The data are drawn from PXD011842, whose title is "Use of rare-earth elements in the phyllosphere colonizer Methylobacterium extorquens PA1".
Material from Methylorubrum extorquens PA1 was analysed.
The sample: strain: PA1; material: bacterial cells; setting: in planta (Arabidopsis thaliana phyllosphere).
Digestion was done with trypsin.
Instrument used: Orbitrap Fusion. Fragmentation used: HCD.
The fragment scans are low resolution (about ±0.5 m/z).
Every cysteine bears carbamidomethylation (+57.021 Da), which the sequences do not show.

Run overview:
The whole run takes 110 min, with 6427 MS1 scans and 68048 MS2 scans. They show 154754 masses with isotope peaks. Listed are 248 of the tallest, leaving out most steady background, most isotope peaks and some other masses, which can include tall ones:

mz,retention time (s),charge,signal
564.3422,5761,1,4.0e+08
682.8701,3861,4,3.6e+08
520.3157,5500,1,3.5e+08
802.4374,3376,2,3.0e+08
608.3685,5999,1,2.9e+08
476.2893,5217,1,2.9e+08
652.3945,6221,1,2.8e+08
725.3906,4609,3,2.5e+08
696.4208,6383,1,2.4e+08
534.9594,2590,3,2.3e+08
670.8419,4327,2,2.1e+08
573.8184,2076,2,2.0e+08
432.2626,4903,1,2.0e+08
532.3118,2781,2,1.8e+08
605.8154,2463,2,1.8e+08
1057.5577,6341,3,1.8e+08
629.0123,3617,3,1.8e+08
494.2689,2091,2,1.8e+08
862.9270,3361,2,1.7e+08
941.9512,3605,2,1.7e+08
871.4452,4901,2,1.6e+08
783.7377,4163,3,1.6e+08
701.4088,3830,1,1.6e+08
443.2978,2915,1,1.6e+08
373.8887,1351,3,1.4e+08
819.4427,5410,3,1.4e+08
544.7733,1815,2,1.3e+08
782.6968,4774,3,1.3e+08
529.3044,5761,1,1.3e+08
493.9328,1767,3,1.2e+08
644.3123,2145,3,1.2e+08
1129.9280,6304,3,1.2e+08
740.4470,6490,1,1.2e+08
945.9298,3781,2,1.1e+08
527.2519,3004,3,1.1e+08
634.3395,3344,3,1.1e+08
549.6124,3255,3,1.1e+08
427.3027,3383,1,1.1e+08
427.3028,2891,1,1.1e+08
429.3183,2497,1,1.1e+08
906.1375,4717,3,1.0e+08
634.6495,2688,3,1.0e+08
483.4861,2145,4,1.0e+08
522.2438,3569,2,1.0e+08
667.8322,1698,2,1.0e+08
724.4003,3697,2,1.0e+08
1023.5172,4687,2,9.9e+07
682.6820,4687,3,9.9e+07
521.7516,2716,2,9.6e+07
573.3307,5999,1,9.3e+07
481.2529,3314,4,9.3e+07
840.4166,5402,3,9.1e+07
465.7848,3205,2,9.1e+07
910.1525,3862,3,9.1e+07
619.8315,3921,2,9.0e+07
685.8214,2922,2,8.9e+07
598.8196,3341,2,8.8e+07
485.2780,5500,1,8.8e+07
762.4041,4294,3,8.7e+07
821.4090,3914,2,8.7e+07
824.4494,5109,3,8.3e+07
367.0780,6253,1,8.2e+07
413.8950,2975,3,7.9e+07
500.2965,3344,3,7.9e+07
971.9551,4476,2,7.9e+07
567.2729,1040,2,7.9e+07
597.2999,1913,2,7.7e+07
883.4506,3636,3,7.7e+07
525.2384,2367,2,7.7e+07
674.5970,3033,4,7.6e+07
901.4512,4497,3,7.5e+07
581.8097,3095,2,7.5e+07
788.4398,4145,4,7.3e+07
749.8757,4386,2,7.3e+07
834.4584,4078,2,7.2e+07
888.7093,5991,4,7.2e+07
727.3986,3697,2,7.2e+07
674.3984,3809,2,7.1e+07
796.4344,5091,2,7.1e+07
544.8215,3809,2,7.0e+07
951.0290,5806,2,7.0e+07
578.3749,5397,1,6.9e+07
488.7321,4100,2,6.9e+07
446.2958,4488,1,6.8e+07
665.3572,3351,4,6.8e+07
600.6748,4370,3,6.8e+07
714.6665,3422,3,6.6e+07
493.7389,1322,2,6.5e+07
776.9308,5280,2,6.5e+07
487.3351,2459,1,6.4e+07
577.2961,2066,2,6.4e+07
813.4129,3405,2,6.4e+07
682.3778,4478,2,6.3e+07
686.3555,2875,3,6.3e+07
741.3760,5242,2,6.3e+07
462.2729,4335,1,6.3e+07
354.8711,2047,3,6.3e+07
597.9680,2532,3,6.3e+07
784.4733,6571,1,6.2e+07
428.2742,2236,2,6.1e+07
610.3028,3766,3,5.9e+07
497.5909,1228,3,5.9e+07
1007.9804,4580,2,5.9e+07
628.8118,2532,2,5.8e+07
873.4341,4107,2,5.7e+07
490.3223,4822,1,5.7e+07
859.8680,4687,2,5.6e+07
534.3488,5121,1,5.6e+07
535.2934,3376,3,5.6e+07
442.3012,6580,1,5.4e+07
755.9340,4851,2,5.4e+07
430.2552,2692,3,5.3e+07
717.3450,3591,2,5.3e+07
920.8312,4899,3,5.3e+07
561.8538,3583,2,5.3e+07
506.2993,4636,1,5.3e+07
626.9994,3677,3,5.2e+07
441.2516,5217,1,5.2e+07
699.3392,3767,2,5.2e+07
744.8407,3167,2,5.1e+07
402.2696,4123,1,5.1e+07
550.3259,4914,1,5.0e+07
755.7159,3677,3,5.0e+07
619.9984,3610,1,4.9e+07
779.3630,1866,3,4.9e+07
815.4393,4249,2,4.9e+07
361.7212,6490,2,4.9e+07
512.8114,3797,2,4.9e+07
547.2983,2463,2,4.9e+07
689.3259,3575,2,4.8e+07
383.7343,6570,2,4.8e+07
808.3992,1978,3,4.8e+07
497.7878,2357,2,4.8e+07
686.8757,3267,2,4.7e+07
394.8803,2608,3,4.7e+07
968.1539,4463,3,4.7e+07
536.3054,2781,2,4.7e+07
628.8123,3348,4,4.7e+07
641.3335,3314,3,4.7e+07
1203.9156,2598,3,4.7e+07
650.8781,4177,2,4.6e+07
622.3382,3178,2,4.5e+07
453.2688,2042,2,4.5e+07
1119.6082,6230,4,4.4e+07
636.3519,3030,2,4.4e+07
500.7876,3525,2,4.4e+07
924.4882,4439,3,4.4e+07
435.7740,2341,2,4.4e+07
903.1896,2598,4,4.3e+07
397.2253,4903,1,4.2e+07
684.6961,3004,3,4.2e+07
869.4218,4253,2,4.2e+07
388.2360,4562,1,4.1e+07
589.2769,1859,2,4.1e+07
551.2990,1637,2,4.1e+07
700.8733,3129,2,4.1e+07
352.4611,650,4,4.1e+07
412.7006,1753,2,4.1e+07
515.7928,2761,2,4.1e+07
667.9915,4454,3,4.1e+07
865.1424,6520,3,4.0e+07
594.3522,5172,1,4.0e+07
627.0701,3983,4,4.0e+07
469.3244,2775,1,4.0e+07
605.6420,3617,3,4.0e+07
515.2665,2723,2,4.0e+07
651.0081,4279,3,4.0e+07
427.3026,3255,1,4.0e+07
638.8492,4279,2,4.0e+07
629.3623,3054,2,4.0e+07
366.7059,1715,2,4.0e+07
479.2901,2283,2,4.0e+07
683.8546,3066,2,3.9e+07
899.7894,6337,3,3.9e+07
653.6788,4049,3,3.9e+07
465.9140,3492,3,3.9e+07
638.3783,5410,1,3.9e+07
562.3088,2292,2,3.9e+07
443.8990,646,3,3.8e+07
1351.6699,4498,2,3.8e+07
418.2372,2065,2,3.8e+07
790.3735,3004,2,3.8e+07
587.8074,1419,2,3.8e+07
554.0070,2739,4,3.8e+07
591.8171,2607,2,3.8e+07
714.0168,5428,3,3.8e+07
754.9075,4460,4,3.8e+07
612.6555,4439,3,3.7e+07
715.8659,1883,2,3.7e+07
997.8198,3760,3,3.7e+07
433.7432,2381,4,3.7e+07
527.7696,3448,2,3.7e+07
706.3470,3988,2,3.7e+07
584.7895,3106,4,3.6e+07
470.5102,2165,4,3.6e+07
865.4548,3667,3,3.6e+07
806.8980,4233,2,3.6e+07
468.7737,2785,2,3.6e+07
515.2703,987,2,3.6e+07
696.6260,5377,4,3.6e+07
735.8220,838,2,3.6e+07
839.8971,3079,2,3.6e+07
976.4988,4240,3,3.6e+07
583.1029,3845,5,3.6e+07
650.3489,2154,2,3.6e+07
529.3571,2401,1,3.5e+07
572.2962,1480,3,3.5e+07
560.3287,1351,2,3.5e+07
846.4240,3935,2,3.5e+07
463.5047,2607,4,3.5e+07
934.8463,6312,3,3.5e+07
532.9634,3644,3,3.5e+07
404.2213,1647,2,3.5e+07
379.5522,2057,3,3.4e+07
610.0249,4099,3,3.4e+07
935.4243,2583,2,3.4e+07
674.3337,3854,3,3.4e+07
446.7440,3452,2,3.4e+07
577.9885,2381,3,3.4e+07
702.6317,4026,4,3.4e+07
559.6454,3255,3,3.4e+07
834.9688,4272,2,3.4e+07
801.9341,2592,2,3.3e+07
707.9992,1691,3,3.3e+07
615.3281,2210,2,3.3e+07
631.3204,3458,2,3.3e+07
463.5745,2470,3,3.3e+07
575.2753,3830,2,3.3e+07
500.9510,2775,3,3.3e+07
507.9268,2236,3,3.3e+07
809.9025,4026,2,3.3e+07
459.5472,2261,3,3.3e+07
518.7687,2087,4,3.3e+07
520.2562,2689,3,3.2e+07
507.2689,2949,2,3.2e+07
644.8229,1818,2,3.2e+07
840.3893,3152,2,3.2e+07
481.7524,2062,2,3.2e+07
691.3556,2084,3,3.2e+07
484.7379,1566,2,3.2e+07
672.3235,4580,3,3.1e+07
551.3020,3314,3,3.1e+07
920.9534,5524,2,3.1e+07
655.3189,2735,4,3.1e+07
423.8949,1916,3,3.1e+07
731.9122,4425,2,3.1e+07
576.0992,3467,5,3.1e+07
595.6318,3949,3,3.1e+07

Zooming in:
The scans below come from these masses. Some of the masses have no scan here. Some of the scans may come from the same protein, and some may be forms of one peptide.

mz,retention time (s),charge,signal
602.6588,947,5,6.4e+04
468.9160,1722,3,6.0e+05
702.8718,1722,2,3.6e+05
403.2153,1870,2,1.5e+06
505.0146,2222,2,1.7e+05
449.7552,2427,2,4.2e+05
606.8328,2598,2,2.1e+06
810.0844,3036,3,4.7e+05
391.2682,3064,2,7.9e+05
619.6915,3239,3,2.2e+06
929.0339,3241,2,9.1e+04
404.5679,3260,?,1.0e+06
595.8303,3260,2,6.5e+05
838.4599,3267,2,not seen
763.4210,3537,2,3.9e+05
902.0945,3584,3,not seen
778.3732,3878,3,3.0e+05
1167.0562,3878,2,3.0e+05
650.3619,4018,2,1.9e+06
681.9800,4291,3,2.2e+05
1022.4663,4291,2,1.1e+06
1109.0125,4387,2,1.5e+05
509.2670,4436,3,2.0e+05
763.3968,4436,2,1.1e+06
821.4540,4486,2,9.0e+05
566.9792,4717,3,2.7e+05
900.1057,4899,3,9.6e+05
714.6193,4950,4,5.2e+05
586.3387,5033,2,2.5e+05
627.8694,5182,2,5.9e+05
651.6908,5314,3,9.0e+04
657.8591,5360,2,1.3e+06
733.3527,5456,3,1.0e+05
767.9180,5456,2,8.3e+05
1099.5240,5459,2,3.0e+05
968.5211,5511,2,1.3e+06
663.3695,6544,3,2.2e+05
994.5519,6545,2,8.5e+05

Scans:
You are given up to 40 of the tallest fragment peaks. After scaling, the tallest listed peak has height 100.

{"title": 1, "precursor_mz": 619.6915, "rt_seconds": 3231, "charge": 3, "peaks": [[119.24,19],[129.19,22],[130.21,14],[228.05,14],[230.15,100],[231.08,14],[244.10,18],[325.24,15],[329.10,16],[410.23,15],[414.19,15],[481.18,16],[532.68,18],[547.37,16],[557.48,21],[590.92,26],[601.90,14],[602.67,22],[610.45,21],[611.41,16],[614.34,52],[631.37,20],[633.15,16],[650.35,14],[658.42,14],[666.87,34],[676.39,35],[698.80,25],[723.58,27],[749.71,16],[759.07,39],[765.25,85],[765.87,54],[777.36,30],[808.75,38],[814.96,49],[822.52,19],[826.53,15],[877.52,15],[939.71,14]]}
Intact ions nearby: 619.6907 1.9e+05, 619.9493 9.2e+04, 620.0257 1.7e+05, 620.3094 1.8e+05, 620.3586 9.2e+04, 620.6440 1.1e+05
Best hit: TQVPVAGLTAKPYAATLR
Confidence: 90%
Source protein: Glutathione hydrolase proenzyme (BK022_10410, A0A1S1P603, Methylorubrum extorquens)
Peak assignments: b2 at 230.15, b3 at 329.10, y11²⁺ at 602.67, y12²⁺ at 631.37, y13²⁺ at 666.87, y6-H2O at 676.39, y15²⁺ at 765.25, y16²⁺ at 814.96

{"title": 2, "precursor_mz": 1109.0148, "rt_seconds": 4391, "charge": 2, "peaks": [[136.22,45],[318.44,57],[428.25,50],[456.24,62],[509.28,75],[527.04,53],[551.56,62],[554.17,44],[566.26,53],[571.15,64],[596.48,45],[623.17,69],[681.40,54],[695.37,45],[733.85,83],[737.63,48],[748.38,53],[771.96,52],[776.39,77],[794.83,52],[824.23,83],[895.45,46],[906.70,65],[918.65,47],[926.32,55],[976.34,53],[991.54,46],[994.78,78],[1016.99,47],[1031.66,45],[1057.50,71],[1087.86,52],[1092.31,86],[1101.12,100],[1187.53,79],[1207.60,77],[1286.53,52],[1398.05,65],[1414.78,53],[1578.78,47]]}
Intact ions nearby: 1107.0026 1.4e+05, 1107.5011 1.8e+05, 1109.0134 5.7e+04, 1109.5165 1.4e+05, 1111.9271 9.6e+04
Best hit: NFGHLAYQVDDIYAFCQR
Confidence: 90%
Source protein: Lactoylglutathione lyase (BK022_19725, A0A1S1P438, Methylorubrum extorquens)
Peak assignments: imm(Y) at 136.22, b4 at 456.24, y5 at 681.40, y9 at 1187.53, y10 at 1286.53, y11 at 1414.78

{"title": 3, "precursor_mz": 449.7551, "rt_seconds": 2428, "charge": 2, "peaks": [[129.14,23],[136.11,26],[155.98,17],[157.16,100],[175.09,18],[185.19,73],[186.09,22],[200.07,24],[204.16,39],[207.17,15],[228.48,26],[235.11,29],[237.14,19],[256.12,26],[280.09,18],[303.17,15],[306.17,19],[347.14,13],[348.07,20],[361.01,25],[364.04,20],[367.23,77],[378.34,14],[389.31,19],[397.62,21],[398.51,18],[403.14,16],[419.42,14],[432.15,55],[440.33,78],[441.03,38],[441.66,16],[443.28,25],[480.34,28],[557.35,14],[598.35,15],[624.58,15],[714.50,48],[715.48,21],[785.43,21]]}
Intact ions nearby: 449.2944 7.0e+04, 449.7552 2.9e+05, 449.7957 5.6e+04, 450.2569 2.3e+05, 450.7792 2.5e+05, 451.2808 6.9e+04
Best hit: LAAYLYGK
Confidence: 99%
Source protein: Uncharacterized protein (KEC54_22440, A0AAX3WF11, Methylorubrum extorquens)
Peak assignments: y1-H2O at 129.14, imm(Y) at 136.11, a2 at 157.16, b2 at 185.19, y2 at 204.16, b3 at 256.12, y3 at 367.23, parent-H2O²⁺ at 440.33, y4 at 480.34, y6 at 714.50, y6 13C at 715.48, y7 at 785.43

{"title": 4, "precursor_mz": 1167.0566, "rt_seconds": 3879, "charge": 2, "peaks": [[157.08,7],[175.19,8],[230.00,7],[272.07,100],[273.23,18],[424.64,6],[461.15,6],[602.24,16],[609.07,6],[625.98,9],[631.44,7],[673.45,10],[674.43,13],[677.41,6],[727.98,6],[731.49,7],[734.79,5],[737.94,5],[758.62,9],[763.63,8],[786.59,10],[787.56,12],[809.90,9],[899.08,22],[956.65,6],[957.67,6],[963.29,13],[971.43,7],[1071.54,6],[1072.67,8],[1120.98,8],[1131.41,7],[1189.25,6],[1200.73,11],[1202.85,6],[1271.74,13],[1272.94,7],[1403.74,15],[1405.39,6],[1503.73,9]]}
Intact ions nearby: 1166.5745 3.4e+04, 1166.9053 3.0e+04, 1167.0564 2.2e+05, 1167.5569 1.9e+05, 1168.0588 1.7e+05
Best hit: VGATSGSANSVMAEDGLLAGASDPR
Confidence: 99%
Source protein: Glutathione hydrolase proenzyme (BK022_10410, A0A1S1P603, Methylorubrum extorquens)
Peak assignments: y1 at 175.19, y2 at 272.07, y6 at 602.24, b8 at 631.44, y7 at 673.45, y8 at 786.59, y10 at 956.65, y11 at 1071.54, y12 at 1200.73, y13 at 1271.74

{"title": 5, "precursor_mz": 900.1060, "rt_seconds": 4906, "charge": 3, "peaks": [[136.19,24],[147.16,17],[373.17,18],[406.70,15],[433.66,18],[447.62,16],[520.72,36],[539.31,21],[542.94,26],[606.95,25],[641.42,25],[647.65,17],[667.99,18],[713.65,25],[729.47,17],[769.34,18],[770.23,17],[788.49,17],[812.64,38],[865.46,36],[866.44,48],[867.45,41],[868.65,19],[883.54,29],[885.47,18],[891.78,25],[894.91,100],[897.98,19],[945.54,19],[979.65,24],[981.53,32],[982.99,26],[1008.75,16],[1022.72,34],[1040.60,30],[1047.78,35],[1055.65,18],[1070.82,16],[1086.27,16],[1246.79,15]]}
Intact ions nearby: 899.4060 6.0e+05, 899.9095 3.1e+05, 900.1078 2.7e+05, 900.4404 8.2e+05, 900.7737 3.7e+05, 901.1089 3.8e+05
Best hit: AEATKSPLIELTYNWDPETYSGGR
Confidence: 90%
Source protein: Lactoylglutathione lyase (BK022_19725, A0A1S1P438, Methylorubrum extorquens)
Peak assignments: imm(Y) at 136.19, b4 at 373.17, y8²⁺ at 433.66, b10²⁺ at 520.72, y5 at 539.31, y11²⁺ at 641.42, y7 at 769.34, y8 at 866.44, a9 at 883.54, y15-H2O²⁺ at 885.47, y9 at 981.53, b10 at 1040.60

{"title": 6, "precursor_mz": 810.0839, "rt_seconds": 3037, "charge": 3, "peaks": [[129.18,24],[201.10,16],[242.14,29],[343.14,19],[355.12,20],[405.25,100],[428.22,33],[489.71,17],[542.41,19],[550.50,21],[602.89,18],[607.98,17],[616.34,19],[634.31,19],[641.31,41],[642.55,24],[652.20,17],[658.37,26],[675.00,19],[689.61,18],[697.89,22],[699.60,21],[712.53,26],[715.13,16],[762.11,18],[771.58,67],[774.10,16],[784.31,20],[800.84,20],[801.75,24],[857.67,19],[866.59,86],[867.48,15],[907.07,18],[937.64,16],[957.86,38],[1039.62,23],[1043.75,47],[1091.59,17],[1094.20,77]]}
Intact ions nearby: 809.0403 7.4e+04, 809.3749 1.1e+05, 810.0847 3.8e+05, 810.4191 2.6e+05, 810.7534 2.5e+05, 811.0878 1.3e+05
Best hit: AAVTGDTVGDPYKDTAGPAVNPAIK
Confidence: 99%
Source protein: K(+)-insensitive pyrophosphate-energized proton pump (hppA, A0AAX3WB04, Methylorubrum extorquens)
Peak assignments: y1-H2O at 129.18, b3 at 242.14, b4 at 343.14, y8²⁺ at 405.25, y4 at 428.22, y5 at 542.41, b7 at 616.34, y6 or y13²⁺ at 641.31, y7 at 712.53, y15²⁺ at 771.58, y17²⁺ at 857.67, y9 at 866.59, y9 13C at 867.48, y18²⁺ at 907.07, y10 at 937.64, y19²⁺ at 957.86, y21²⁺ at 1043.75, y22²⁺ at 1094.20

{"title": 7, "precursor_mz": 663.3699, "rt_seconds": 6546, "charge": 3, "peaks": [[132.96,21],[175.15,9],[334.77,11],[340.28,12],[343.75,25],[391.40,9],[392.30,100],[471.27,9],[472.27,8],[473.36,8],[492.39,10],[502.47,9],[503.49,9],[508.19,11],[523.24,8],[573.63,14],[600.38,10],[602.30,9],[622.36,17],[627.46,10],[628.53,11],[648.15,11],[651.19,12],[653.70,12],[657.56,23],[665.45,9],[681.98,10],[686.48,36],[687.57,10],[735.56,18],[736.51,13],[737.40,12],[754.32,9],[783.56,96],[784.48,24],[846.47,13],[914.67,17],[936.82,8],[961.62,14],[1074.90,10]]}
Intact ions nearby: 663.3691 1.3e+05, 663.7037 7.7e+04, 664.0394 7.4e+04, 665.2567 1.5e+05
Best hit: LFVLDFPELMPPTLISR
Confidence: 90%
Source protein: Glutathione synthetase (gshB, A0AAX3WL19, Methylorubrum extorquens)
Peak assignments: y1 at 175.15, y7²⁺ at 392.30, b4 at 473.36, y11²⁺ at 627.46, parent-H2O³⁺ at 657.56, y6 at 686.48, y6 13C at 687.57, b6 at 735.56, y7 at 783.56, y7 13C at 784.48, y8 at 914.67, b8 at 961.62

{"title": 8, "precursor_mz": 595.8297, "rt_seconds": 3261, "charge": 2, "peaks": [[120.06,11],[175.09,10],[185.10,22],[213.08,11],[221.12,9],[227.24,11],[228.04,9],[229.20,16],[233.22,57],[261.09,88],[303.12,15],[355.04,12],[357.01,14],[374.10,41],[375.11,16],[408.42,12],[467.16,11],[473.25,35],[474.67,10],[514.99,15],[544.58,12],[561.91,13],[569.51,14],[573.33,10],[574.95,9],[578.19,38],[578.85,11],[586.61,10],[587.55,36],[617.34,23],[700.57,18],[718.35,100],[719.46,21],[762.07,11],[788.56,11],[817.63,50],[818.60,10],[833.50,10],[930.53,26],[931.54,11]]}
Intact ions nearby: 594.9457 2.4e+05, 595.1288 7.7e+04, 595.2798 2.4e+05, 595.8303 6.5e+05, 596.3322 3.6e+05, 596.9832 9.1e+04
Best hit: LFLVTGSPGGSR
Confidence: 99%
Source protein: Glutathione hydrolase proenzyme (BK022_10410, A0A1S1P603, Methylorubrum extorquens)
Peak assignments: imm(F) at 120.06, y1 at 175.09, a2 at 233.22, b2 at 261.09, b3 at 374.10, y5 or b4 at 473.25, y7 at 617.34, y8 at 718.35, y8 13C at 719.46, y9 at 817.63, y9 13C at 818.60, y10 at 930.53, y10 13C at 931.54

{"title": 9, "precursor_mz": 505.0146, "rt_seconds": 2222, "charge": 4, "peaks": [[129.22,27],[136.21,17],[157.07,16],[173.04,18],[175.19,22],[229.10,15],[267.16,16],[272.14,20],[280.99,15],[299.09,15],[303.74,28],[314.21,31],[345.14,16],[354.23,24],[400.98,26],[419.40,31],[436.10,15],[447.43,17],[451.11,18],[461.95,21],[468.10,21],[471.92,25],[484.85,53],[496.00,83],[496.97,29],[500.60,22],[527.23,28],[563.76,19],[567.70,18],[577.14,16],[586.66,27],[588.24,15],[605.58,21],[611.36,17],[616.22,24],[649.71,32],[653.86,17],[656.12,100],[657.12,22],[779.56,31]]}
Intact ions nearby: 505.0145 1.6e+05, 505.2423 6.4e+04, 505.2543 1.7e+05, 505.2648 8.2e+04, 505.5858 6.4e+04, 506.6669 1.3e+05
Best hit: HSPFHTPSLATVDAAGRPR
Confidence: 95%
Source protein: Pyridoxamine 5'-phosphate oxidase family protein (KEC54_23840, A0AAX3WES3, Methylorubrum extorquens)
Peak assignments: y1-H2O at 157.07, y1 at 175.19, y2 at 272.14, b5²⁺ at 303.74, y6²⁺ at 314.21, b6²⁺ at 354.23, b4-H2O at 451.11, y9²⁺ at 471.92, parent-H2O⁴⁺ at 500.60, y11²⁺ at 563.76, b5-H2O at 588.24, y13²⁺ at 656.12

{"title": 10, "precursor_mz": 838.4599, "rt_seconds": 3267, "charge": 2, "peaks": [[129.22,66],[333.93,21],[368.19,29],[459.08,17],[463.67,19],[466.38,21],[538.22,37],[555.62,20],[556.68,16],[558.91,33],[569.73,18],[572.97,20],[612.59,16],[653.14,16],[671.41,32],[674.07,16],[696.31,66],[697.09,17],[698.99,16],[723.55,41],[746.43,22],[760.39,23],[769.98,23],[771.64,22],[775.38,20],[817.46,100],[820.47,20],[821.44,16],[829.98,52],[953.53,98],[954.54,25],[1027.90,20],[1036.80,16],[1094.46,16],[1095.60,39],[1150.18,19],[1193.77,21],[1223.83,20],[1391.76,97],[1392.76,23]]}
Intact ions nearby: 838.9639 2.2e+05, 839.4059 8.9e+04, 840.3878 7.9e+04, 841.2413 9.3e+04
Best hit: (+43.01)-LKPAQAAPEVEVPAGR
Confidence: 35%
Source protein: Uncharacterized protein (KEC54_22440, A0AAX3WF11, Methylorubrum extorquens), if the peptide is right
Peak assignments: a1 at 129.22, y12²⁺ at 612.59, y14²⁺ at 696.31, b7 at 723.55, y15²⁺ at 760.39, b8 at 820.47, y9 at 953.53, y9 13C at 954.54, y11 at 1095.60, y12 at 1223.83, y14 at 1391.76, y14 13C at 1392.76

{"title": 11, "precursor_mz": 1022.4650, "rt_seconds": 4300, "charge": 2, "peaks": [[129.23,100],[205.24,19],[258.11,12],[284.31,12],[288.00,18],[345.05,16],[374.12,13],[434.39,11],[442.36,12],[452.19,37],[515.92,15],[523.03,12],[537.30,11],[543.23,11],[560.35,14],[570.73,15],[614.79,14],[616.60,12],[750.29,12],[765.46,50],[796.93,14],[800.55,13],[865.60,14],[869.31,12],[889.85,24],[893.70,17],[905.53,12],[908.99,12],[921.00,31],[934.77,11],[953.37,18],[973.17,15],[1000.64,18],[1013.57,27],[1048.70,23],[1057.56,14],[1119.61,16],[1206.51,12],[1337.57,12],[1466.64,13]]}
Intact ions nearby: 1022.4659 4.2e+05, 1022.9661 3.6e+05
Best hit: GGAKPPQEPWASMENTGTW
Confidence: 90%
Source protein: Lactoylglutathione lyase (BK022_19725, A0A1S1P438, Methylorubrum extorquens)
Peak assignments: y1 at 205.24, y5-H2O or b11²⁺ at 560.35, b8 at 765.46, parent-H2O²⁺ at 1013.57, b10 at 1048.70, b11 at 1119.61, b12 at 1206.51, b13 at 1337.57, b14 at 1466.64

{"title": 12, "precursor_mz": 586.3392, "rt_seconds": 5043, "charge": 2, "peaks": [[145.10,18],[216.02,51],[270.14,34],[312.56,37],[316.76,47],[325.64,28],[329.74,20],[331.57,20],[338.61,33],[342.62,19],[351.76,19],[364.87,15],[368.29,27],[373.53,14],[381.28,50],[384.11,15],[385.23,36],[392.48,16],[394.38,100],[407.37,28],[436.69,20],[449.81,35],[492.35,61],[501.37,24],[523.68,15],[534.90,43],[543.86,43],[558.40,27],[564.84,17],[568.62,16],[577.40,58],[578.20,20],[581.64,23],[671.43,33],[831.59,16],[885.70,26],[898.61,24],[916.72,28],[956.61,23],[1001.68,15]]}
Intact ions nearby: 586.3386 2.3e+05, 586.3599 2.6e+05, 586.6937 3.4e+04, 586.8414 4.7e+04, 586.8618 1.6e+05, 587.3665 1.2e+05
Best hit: SGAADVLAALGVK
Confidence: 90%
Source protein: Anthranilate phosphoribosyltransferase (trpD, A9W900, Methylorubrum extorquens)
Peak assignments: b2 at 145.10, b3 at 216.02, b5-H2O at 384.11, b6 at 501.37, y6 at 558.40, parent-H2O²⁺ at 577.40, y7 at 671.43, y9 at 885.70, y10 at 956.61

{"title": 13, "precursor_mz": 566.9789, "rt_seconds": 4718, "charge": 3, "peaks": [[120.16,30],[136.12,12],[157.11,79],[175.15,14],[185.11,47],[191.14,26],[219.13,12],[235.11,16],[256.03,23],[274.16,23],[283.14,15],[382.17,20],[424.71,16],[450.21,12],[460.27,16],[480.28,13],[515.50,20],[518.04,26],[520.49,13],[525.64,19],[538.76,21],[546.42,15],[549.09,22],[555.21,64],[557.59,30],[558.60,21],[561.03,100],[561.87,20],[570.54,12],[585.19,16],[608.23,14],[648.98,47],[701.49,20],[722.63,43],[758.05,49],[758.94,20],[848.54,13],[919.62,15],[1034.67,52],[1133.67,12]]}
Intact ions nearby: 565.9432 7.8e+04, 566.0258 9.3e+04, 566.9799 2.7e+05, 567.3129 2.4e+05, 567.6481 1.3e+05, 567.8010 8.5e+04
Best hit: ALAFYVDAFGLKEVR
Confidence: 99%
Source protein: Lactoylglutathione lyase (BK022_19725, A0A1S1P438, Methylorubrum extorquens)
Peak assignments: imm(F) at 120.16, imm(Y) at 136.12, a2 or y1-H2O at 157.11, y1 at 175.15, b2 at 185.11, b3 or y2-H2O at 256.03, y2 at 274.16, y7²⁺ at 424.71, y8²⁺ at 460.27, y9²⁺ at 518.04, parent-H2O³⁺ at 561.03, b11²⁺ at 585.19, y11²⁺ or b12²⁺ at 648.98, y6 at 701.49, y12²⁺ at 722.63, y13²⁺ at 758.05, y7 at 848.54, y8 at 919.62, y9 at 1034.67, y10 at 1133.67

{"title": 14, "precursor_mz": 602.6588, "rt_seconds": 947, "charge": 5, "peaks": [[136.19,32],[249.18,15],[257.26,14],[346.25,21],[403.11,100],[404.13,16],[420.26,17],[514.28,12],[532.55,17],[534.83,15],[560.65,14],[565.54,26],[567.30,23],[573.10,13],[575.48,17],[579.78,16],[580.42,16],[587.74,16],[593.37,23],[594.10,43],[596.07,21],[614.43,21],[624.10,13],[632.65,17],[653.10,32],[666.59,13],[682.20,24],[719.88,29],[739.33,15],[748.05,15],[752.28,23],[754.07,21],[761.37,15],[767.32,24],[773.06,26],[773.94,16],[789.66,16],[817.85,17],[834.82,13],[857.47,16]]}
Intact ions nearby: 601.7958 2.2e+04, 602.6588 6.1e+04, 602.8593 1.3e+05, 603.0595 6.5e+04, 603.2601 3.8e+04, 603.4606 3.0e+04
Best hit: unassigned

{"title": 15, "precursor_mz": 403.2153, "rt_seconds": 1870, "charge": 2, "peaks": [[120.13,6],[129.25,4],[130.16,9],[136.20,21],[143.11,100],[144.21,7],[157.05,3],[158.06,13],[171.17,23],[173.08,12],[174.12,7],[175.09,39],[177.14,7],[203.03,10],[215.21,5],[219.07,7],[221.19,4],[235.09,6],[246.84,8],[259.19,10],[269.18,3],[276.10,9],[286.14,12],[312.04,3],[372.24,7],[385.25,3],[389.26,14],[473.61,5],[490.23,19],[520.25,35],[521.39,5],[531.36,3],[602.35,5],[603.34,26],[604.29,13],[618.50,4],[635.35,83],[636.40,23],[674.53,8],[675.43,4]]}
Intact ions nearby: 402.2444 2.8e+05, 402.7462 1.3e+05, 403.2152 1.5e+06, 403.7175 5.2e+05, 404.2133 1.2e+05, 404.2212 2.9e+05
Best hit: AVDMLTR
Confidence: 99%
Source protein: K(+)-insensitive pyrophosphate-energized proton pump (hppA, A0AAX3WB04, Methylorubrum extorquens)
Peak assignments: a2 at 143.11, y1-H2O at 157.05, y1-NH3 at 158.06, b2 at 171.17, y1 at 175.09, y2-NH3 at 259.19, y2 at 276.10, b3 at 286.14, y3-NH3 at 372.24, y3 at 389.26, y4 at 520.25, y4 13C at 521.39, a6 at 603.34, y5 at 635.35, y5 13C at 636.40

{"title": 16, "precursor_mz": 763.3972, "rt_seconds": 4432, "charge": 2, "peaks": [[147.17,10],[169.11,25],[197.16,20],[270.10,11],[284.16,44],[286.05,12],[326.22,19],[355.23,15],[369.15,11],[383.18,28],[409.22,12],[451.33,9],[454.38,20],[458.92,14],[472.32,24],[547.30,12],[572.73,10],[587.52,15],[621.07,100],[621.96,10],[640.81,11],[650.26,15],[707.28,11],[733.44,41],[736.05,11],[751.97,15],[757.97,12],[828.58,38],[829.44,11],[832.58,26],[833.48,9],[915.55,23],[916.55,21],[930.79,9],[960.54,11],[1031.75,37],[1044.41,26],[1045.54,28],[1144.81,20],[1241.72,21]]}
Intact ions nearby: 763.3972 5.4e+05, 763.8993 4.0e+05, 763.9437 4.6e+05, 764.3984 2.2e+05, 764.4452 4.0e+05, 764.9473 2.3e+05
Best hit: DGIPVESGLADSLPR
Confidence: 99%
Source protein: Glutathione hydrolase proenzyme (BK022_10410, A0A1S1P603, Methylorubrum extorquens)
Peak assignments: b3 at 286.05, a4 at 355.23, b4 at 383.18, a5 or y4-H2O at 454.38, y4 at 472.32, y11²⁺ at 572.73, y5 at 587.52, y12²⁺ at 621.07, y8 at 828.58, y8 13C at 829.44, y9 at 915.55, y10 at 1044.41

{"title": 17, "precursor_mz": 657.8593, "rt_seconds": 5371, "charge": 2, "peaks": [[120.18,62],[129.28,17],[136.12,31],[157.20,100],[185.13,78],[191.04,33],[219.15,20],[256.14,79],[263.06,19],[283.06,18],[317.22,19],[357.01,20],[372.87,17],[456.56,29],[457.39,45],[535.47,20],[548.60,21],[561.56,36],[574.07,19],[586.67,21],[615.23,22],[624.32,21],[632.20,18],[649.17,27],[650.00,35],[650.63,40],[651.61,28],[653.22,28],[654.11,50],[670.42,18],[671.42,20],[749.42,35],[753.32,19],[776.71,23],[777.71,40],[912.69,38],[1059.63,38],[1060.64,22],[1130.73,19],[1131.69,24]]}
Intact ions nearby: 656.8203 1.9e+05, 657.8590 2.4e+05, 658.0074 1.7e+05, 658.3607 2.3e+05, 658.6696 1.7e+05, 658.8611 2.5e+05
Against scan 13, this peptide measures about 384.21 Da lighter. Shared peaks include that scan's b2. Shifted by that mass: that scan's y6 to 317.22 (y3 here), y8 to 535.47 (y5 here), y9 to 650.63 (y6 here), y10 to 749.42 (y7 here).
Best hit: ALAFYVDAFGLK
Confidence: 99%
Source protein: Lactoylglutathione lyase (BK022_19725, A0A1S1P438, Methylorubrum extorquens)
Peak assignments: imm(F) at 120.18, imm(Y) at 136.12, a2 at 157.20, b2 at 185.13, b3 at 256.14, y3 at 317.22, y5 at 535.47, parent-H2O²⁺ at 649.17, y6 at 650.63, y7 at 749.42, y8 at 912.69, y9 at 1059.63, y9 13C at 1060.64, y10 at 1130.73

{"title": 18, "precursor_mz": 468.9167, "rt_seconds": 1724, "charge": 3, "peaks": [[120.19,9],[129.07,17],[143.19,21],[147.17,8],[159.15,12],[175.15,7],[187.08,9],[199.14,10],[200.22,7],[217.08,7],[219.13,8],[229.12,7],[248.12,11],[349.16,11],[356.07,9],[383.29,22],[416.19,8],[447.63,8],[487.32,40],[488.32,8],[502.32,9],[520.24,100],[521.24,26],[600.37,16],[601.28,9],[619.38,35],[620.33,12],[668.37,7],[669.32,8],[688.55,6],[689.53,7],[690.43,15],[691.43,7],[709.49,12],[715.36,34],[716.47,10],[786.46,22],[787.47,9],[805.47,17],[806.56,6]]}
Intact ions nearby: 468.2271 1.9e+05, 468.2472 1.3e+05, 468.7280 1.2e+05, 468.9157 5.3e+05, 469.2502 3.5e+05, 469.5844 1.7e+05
Best hit: KATDALDAVGNTTK
Confidence: 99%
Source protein: K(+)-insensitive pyrophosphate-energized proton pump (hppA, A0AAX3WB04, Methylorubrum extorquens)
Peak assignments: y1-H2O at 129.07, y1 at 147.17, y3²⁺ at 175.15, b2 at 200.22, y2 at 248.12, y3 at 349.16, b4 at 416.19, b5 at 487.32, b5 13C at 488.32, y5-H2O at 502.32, y5 at 520.24, y5 13C at 521.24, b6 at 600.37, y6 at 619.38, y6 13C at 620.33, y7 at 690.43, y7 13C at 691.43, b7 at 715.36, b7 13C at 716.47, b8 at 786.46, b8 13C at 787.47, y8 at 805.47, y8 13C at 806.56

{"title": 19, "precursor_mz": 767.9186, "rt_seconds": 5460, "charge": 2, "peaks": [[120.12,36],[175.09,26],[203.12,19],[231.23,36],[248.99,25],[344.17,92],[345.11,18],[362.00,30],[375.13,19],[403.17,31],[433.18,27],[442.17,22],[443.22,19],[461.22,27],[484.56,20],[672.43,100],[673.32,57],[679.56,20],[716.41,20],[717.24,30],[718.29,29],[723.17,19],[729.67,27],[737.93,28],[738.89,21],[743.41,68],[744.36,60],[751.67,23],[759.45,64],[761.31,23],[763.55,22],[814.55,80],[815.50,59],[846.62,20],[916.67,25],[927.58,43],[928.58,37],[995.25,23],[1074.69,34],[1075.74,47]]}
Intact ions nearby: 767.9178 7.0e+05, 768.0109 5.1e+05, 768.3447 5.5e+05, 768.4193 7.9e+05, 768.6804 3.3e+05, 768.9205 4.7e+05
Best hit: FTLVFLAAPGDVER
Confidence: 99%
Source protein: Lactoylglutathione lyase (BK022_19725, A0A1S1P438, Methylorubrum extorquens)
Peak assignments: y1 at 175.09, b2-H2O at 231.23, b2 at 248.99, b3-H2O at 344.17, b3 at 362.00, y3 at 403.17, a4 at 433.18, b4 at 461.22, y6 at 672.43, y6 13C at 673.32, y7 at 743.41, y8 at 814.55, y9 at 927.58, y10 at 1074.69

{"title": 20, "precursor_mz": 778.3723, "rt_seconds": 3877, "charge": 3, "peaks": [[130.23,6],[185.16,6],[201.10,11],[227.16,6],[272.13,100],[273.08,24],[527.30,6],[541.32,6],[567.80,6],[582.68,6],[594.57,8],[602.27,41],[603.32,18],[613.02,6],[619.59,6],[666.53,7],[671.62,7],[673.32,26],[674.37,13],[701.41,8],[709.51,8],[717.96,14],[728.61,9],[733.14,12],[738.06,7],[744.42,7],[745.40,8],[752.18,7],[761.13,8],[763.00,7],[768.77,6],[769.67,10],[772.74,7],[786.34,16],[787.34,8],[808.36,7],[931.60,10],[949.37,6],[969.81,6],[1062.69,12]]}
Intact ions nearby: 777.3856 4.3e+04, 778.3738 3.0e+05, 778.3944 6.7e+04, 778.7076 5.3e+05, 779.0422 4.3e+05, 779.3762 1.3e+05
The same neutral mass as scan 4, at another charge and at about the same time. The peaks in common include that scan's y2, y6, y7 and y8.
Best hit: VGATSGSANSVMAEDGLLAGASDPR
Confidence: 90%
Source protein: Glutathione hydrolase proenzyme (BK022_10410, A0A1S1P603, Methylorubrum extorquens)
Peak assignments: y2 at 272.13, y5-H2O at 527.30, y6 at 602.27, y6 13C at 603.32, y7 at 673.32, y7 13C at 674.37, b16²⁺ at 717.96, b9 at 745.40, y8 at 786.34, y8 13C at 787.34, b12 at 1062.69

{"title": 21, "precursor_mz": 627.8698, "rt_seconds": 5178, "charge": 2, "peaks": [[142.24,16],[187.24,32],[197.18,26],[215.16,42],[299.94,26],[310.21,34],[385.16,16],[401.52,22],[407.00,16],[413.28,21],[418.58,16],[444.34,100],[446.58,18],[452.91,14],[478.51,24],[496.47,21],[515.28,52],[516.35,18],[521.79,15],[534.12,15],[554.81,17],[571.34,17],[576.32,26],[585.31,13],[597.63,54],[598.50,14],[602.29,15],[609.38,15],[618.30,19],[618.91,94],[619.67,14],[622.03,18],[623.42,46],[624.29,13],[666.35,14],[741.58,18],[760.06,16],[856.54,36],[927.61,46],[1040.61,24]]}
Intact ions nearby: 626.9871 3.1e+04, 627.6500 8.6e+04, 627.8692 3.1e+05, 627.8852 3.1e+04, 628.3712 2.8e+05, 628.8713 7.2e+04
Best hit: LTLADLIAPAEK
Confidence: 99%
Source protein: Glutathione hydrolase proenzyme (BK022_10410, A0A1S1P603, Methylorubrum extorquens)
Peak assignments: a2 at 187.24, b2-H2O at 197.18, b2 at 215.16, b3-H2O at 310.21, y4 at 444.34, b5-H2O at 496.47, y5 at 515.28, y5 13C at 516.35, y11²⁺ at 571.34, b6-H2O at 609.38, parent-H2O²⁺ at 618.91, y7 at 741.58, y8 at 856.54, y9 at 927.61, y10 at 1040.61

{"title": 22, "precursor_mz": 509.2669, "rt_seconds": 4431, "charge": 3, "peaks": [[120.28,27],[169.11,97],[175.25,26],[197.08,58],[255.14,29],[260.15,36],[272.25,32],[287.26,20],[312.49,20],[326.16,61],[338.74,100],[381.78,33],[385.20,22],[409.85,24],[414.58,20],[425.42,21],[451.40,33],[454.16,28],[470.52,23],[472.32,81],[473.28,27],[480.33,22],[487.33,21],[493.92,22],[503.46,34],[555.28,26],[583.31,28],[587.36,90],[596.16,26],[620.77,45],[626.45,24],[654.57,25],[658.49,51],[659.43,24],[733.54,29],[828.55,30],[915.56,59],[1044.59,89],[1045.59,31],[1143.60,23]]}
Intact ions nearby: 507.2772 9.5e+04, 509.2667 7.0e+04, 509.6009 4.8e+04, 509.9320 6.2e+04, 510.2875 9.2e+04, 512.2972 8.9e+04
The same neutral mass as scan 16, at another charge and at about the same time. The peaks in common include scan 16's y4, y5, y8, y9, y10 and y12²⁺.
Best hit: DGIPVESGLADSLPR
Confidence: 99%
Source protein: Glutathione hydrolase proenzyme (BK022_10410, A0A1S1P603, Methylorubrum extorquens)
Peak assignments: y1 at 175.25, y2-NH3 at 255.14, y2 at 272.25, y3 at 385.20, b10²⁺ at 470.52, y4 at 472.32, y4 13C at 473.28, parent-H2O³⁺ at 503.46, a6 at 583.31, y5 at 587.36, y12²⁺ at 620.77, y6 at 658.49, y6 13C at 659.43, y8 at 828.55, y9 at 915.56, y10 at 1044.59, y10 13C at 1045.59, y11 at 1143.60

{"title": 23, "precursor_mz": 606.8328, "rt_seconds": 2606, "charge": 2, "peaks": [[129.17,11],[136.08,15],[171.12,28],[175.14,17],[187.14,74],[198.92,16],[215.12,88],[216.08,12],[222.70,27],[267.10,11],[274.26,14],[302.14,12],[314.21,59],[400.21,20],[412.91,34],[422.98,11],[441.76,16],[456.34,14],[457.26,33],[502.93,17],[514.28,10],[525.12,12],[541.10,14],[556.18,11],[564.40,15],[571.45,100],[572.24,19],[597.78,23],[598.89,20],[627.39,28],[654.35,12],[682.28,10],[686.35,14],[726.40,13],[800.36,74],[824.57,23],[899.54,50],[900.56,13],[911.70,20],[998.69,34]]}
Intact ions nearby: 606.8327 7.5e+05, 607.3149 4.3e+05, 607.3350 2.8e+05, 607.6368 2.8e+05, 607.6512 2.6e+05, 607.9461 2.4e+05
Best hit: TLVVNDPAEVR
Confidence: 99%
Source protein: Glutathione synthetase (gshB, A0AAX3WL19, Methylorubrum extorquens)
Peak assignments: y1 at 175.14, a2 at 187.14, b2 at 215.12, y2 at 274.26, b3 at 314.21, y4-H2O at 456.34, y4-NH3 at 457.26, y5 at 571.45, parent-H2O²⁺ at 597.78, y6 at 686.35, y7 at 800.36, y8 at 899.54, y8 13C at 900.56, y9 at 998.69

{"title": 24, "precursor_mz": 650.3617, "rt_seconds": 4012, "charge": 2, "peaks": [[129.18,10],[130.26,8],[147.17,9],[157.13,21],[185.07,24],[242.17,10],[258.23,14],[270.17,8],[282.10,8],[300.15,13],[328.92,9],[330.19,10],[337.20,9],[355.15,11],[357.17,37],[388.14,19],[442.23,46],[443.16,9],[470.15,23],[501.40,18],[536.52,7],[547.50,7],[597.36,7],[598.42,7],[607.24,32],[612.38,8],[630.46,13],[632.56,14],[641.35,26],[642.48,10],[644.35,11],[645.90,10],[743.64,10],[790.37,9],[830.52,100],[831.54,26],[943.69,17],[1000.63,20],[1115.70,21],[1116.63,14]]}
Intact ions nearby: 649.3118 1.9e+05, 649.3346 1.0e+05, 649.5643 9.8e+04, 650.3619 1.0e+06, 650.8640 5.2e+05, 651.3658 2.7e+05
Best hit: SPDGISIEILQK
Confidence: 99%
Source protein: Lactoylglutathione lyase (BK022_19725, A0A1S1P438, Methylorubrum extorquens)
Peak assignments: y1-H2O at 129.18, y1 at 147.17, a2 at 157.13, b2 at 185.07, y2-NH3 at 258.23, b3-H2O at 282.10, b3 at 300.15, b4 at 357.17, y3 at 388.14, a5 at 442.23, b5 at 470.15, y4 at 501.40, y11²⁺ at 607.24, y5-H2O at 612.38, y5 at 630.46, parent-H2O²⁺ at 641.35, y6 at 743.64, y7 at 830.52, y7 13C at 831.54, y8 at 943.69, y9 at 1000.63, y10 at 1115.70, y10 13C at 1116.63

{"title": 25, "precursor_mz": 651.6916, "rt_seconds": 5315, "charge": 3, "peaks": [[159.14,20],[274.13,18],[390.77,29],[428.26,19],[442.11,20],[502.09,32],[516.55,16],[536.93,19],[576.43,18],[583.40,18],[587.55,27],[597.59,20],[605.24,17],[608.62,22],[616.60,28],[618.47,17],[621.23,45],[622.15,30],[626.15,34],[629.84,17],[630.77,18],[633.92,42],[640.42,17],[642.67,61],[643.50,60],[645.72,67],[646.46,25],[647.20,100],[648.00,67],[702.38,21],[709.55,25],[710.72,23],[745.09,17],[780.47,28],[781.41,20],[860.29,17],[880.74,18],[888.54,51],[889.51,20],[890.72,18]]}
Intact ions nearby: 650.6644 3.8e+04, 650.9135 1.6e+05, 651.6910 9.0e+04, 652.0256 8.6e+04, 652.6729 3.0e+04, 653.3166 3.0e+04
Best hit: RLGGPDLAVSVWDAIEVR
Confidence: 90%
Source protein: Glutathione synthetase (gshB, A0AAX3WL19, Methylorubrum extorquens)
Peak assignments: imm(W) at 159.14, y2 at 274.13, b8²⁺ at 390.77, y4 at 516.55, y5 or y10²⁺ at 587.55, b12²⁺ at 626.15, parent-H2O³⁺ at 645.72, y6 at 702.38, b7 at 709.55, b8 at 780.47, y7 at 888.54, y7 13C at 889.51

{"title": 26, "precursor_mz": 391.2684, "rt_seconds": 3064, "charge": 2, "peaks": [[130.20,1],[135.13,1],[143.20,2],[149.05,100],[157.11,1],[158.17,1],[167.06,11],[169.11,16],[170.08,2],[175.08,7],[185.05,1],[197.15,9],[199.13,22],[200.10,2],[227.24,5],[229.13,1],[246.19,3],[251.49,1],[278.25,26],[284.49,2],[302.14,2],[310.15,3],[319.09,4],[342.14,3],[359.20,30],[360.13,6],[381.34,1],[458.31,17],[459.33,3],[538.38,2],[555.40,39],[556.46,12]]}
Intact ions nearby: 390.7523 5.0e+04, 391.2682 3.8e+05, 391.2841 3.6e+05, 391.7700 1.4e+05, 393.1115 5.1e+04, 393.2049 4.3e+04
Best hit: LLPVLAR
Confidence: 99%
Source protein: Glutathione hydrolase proenzyme (BK022_10410, A0A1S1P603, Methylorubrum extorquens)
Peak assignments: y1 at 175.08, a2 at 199.13, b2 at 227.24, y2 at 246.19, y5²⁺ at 278.25, y3-NH3 at 342.14, y3 at 359.20, y3 13C at 360.13, y4 at 458.31, y4 13C at 459.33, y5 at 555.40, y5 13C at 556.46

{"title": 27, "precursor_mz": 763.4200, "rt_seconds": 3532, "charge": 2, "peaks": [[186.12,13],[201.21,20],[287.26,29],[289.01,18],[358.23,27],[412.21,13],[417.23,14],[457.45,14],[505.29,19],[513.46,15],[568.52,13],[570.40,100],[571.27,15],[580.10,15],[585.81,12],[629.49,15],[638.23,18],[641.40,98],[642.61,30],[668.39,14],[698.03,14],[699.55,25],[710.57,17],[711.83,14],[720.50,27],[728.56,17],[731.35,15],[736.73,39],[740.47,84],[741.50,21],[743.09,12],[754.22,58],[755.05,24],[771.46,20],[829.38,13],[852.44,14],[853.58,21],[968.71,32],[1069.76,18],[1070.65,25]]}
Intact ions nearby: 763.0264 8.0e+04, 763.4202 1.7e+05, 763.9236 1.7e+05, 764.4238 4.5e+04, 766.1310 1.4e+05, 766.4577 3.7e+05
Best hit: VTGQATDLVAPLAGGR
Confidence: 99%
Source protein: Transcriptional regulator PpsR (ppsR, A0A1S1P639, Methylorubrum extorquens)
Peak assignments: b2 at 201.21, a4 at 358.23, y6 at 570.40, y6 13C at 571.27, y7 at 641.40, y8 at 740.47, y8 13C at 741.50, parent-H2O²⁺ at 754.22, y9 at 853.58, y10 at 968.71, y11 at 1069.76

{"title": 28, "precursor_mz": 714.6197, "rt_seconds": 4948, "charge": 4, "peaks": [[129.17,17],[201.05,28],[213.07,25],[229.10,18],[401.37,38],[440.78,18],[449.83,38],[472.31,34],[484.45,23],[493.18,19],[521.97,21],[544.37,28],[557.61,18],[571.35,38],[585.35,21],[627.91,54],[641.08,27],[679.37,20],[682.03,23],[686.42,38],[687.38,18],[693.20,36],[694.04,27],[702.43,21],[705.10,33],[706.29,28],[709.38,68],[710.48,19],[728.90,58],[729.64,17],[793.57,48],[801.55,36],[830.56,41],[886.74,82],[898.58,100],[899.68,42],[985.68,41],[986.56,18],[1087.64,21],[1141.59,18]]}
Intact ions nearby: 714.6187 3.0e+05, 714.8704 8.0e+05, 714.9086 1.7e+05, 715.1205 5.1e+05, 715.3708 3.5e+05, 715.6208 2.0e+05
Best hit: IHHQWQPDVLMAEEGVSPDTLALLR
Confidence: 99%
Source protein: Glutathione hydrolase proenzyme (BK022_10410, A0A1S1P603, Methylorubrum extorquens)
Peak assignments: y3 at 401.37, y8²⁺ at 449.83, y4 at 472.31, b8²⁺ at 521.97, b9²⁺ or y11²⁺ at 571.35, y5 at 585.35, b10²⁺ at 627.91, y6 at 686.42, y6 13C at 687.38, b5 at 702.43, b12²⁺ at 728.90, b13²⁺ at 793.57, y7 at 801.55, b6 at 830.56, b15²⁺ at 886.74, y8 at 898.58, y8 13C at 899.68, y9 at 985.68, y9 13C at 986.56, b9 or y11 at 1141.59

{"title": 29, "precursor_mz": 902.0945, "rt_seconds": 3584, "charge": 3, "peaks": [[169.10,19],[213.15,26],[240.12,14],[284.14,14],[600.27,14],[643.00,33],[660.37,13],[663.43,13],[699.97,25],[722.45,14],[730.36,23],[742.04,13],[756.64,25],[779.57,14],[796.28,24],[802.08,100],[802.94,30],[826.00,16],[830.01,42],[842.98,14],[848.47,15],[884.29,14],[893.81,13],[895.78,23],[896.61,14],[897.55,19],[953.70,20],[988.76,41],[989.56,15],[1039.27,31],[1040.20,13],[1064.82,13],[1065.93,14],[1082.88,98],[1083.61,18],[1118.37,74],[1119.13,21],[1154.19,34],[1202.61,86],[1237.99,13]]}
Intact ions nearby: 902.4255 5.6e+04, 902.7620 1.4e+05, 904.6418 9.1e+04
Best hit: ETAPAASTADMFLNPQGEPDRAASTR
Confidence: 90%
Source protein: Glutathione hydrolase proenzyme (BK022_10410, A0A1S1P603, Methylorubrum extorquens)
Peak assignments: b2-H2O at 213.15, b3-H2O at 284.14, a7 at 600.27, y12²⁺ at 643.00, y13²⁺ at 699.97, y14²⁺ at 756.64, y23³⁺ at 802.08, y15²⁺ at 830.01, b17-H2O²⁺ at 842.98, y16²⁺ at 895.78, y18²⁺ at 988.76, y19²⁺ at 1039.27, y20²⁺ at 1082.88, y21²⁺ at 1118.37, y24²⁺ at 1237.99

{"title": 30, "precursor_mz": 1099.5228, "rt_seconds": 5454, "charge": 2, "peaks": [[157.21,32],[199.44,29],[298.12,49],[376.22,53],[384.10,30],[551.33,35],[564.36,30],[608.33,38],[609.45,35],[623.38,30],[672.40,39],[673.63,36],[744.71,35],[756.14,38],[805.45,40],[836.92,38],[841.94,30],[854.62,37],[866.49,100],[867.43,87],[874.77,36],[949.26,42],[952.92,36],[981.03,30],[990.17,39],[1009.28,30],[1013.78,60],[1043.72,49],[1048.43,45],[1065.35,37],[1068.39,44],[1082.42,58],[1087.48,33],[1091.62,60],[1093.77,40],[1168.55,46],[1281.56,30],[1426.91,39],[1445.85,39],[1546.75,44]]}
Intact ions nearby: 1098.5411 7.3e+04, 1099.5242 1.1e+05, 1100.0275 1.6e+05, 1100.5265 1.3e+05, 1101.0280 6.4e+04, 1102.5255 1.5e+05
Best hit: SPLIELTYNWDPETYSGGR
Confidence: 90%
Source protein: Lactoylglutathione lyase (BK022_19725, A0A1S1P438, Methylorubrum extorquens)
Peak assignments: a2 or y1-H2O at 157.21, b3 at 298.12, y4 at 376.22, y8 at 866.49, y11 at 1281.56

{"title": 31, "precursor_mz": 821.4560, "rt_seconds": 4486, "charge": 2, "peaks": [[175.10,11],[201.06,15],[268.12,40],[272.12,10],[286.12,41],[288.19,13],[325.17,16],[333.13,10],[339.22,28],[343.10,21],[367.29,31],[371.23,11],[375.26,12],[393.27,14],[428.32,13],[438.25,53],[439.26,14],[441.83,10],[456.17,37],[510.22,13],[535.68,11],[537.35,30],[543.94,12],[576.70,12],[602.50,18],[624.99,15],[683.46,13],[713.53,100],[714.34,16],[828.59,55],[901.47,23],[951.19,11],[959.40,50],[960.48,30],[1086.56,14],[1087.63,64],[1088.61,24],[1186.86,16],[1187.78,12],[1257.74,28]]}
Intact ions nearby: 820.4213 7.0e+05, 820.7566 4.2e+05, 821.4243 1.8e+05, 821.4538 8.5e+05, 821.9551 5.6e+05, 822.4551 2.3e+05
Best hit: ALTVAVQMDPIQSIR
Confidence: 99%
Source protein: Glutathione synthetase (gshB, A0AAX3WL19, Methylorubrum extorquens)
Peak assignments: y1 at 175.10, b3-H2O at 268.12, b3 at 286.12, y2 at 288.19, b4-H2O at 367.29, y3 at 375.26, a5 at 428.32, b5-H2O at 438.25, b5-H2O 13C at 439.26, b5 at 456.17, b6-H2O at 537.35, b7 at 683.46, y6 at 713.53, y6 13C at 714.34, y7 at 828.59, y8 at 959.40, y8 13C at 960.48, y9 at 1087.63, y9 13C at 1088.61, y10 at 1186.86, y10 13C at 1187.78, y11 at 1257.74

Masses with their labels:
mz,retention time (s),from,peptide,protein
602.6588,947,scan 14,not assigned,-
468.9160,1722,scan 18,KATDALDAVGNTTK,hppA
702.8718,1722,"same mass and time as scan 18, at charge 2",KATDALDAVGNTTK,hppA
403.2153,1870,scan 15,AVDMLTR,hppA
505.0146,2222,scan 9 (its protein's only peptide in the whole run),HSPFHTPSLATVDAAGRPR,Pyridoxamine 5'-phosphate oxidase family protein (A0AAX3WES3) (rests on one peptide)
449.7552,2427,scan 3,LAAYLYGK,Uncharacterized protein (A0AAX3WF11)
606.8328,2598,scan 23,TLVVNDPAEVR,gshB
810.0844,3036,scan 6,AAVTGDTVGDPYKDTAGPAVNPAIK,hppA
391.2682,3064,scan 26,LLPVLAR,Glutathione hydrolase proenzyme (A0A1S1P603)
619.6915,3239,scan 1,TQVPVAGLTAKPYAATLR,Glutathione hydrolase proenzyme (A0A1S1P603)
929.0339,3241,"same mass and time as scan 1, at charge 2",TQVPVAGLTAKPYAATLR,Glutathione hydrolase proenzyme (A0A1S1P603)
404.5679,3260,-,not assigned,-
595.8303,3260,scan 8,LFLVTGSPGGSR,Glutathione hydrolase proenzyme (A0A1S1P603)
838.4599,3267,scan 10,(+43.01)-LKPAQAAPEVEVPAGR (only a guess),"Uncharacterized protein (A0AAX3WF11), if the peptide is right"
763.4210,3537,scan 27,VTGQATDLVAPLAGGR,ppsR
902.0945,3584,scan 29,ETAPAASTADMFLNPQGEPDRAASTR,Glutathione hydrolase proenzyme (A0A1S1P603)
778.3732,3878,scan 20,VGATSGSANSVMAEDGLLAGASDPR,Glutathione hydrolase proenzyme (A0A1S1P603)
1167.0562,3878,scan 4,VGATSGSANSVMAEDGLLAGASDPR,Glutathione hydrolase proenzyme (A0A1S1P603)
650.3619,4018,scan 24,SPDGISIEILQK,Lactoylglutathione lyase (A0A1S1P438)
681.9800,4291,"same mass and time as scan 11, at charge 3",GGAKPPQEPWASMENTGTW,Lactoylglutathione lyase (A0A1S1P438)
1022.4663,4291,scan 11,GGAKPPQEPWASMENTGTW,Lactoylglutathione lyase (A0A1S1P438)
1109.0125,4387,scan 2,NFGHLAYQVDDIYAFCQR,Lactoylglutathione lyase (A0A1S1P438)
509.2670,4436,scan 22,DGIPVESGLADSLPR,Glutathione hydrolase proenzyme (A0A1S1P603)
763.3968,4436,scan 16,DGIPVESGLADSLPR,Glutathione hydrolase proenzyme (A0A1S1P603)
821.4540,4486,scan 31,ALTVAVQMDPIQSIR,gshB
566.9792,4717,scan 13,ALAFYVDAFGLKEVR,Lactoylglutathione lyase (A0A1S1P438)
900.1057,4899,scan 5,AEATKSPLIELTYNWDPETYSGGR,Lactoylglutathione lyase (A0A1S1P438)
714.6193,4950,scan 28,IHHQWQPDVLMAEEGVSPDTLALLR,Glutathione hydrolase proenzyme (A0A1S1P603)
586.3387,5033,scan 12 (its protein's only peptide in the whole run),SGAADVLAALGVK,trpD (rests on one peptide)
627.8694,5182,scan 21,LTLADLIAPAEK,Glutathione hydrolase proenzyme (A0A1S1P603)
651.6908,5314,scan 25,RLGGPDLAVSVWDAIEVR,gshB
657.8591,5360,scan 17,ALAFYVDAFGLK,Lactoylglutathione lyase (A0A1S1P438)
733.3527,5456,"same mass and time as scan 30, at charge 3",SPLIELTYNWDPETYSGGR,Lactoylglutathione lyase (A0A1S1P438)
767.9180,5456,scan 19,FTLVFLAAPGDVER,Lactoylglutathione lyase (A0A1S1P438)
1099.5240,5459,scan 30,SPLIELTYNWDPETYSGGR,Lactoylglutathione lyase (A0A1S1P438)
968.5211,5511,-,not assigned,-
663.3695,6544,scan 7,LFVLDFPELMPPTLISR,gshB
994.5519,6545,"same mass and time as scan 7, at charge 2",LFVLDFPELMPPTLISR,gshB

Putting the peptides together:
- Scans 1, 4, 8, 16, 20, 21, 22, 26, 28 and 29: 8 peptides of Glutathione hydrolase proenzyme (BK022_10410, A0A1S1P603, Methylorubrum extorquens). These scans cover residues 52-58, 143-168, 194-205, 209-223, 376-393, 504-515, 543-567 and 575-599 of its 608 residues.
- Scans 2, 5, 11, 13, 17, 19, 24 and 30: 8 peptides of Lactoylglutathione lyase (BK022_19725, A0A1S1P438, Methylorubrum extorquens). These scans cover residues 16-30, 39-94 and 116-146 of its 146 residues.
- Scans 6, 15 and 18: 3 peptides of K(+)-insensitive pyrophosphate-energized proton pump (hppA, A0AAX3WB04, Methylorubrum extorquens). These scans cover residues 457-470, 580-586 and 670-694 of its 710 residues.
- Scans 7, 23, 25 and 31: 4 peptides of Glutathione synthetase (gshB, A0AAX3WL19, Methylorubrum extorquens). These scans cover residues 2-16, 110-120, 126-142 and 294-311 of its 320 residues.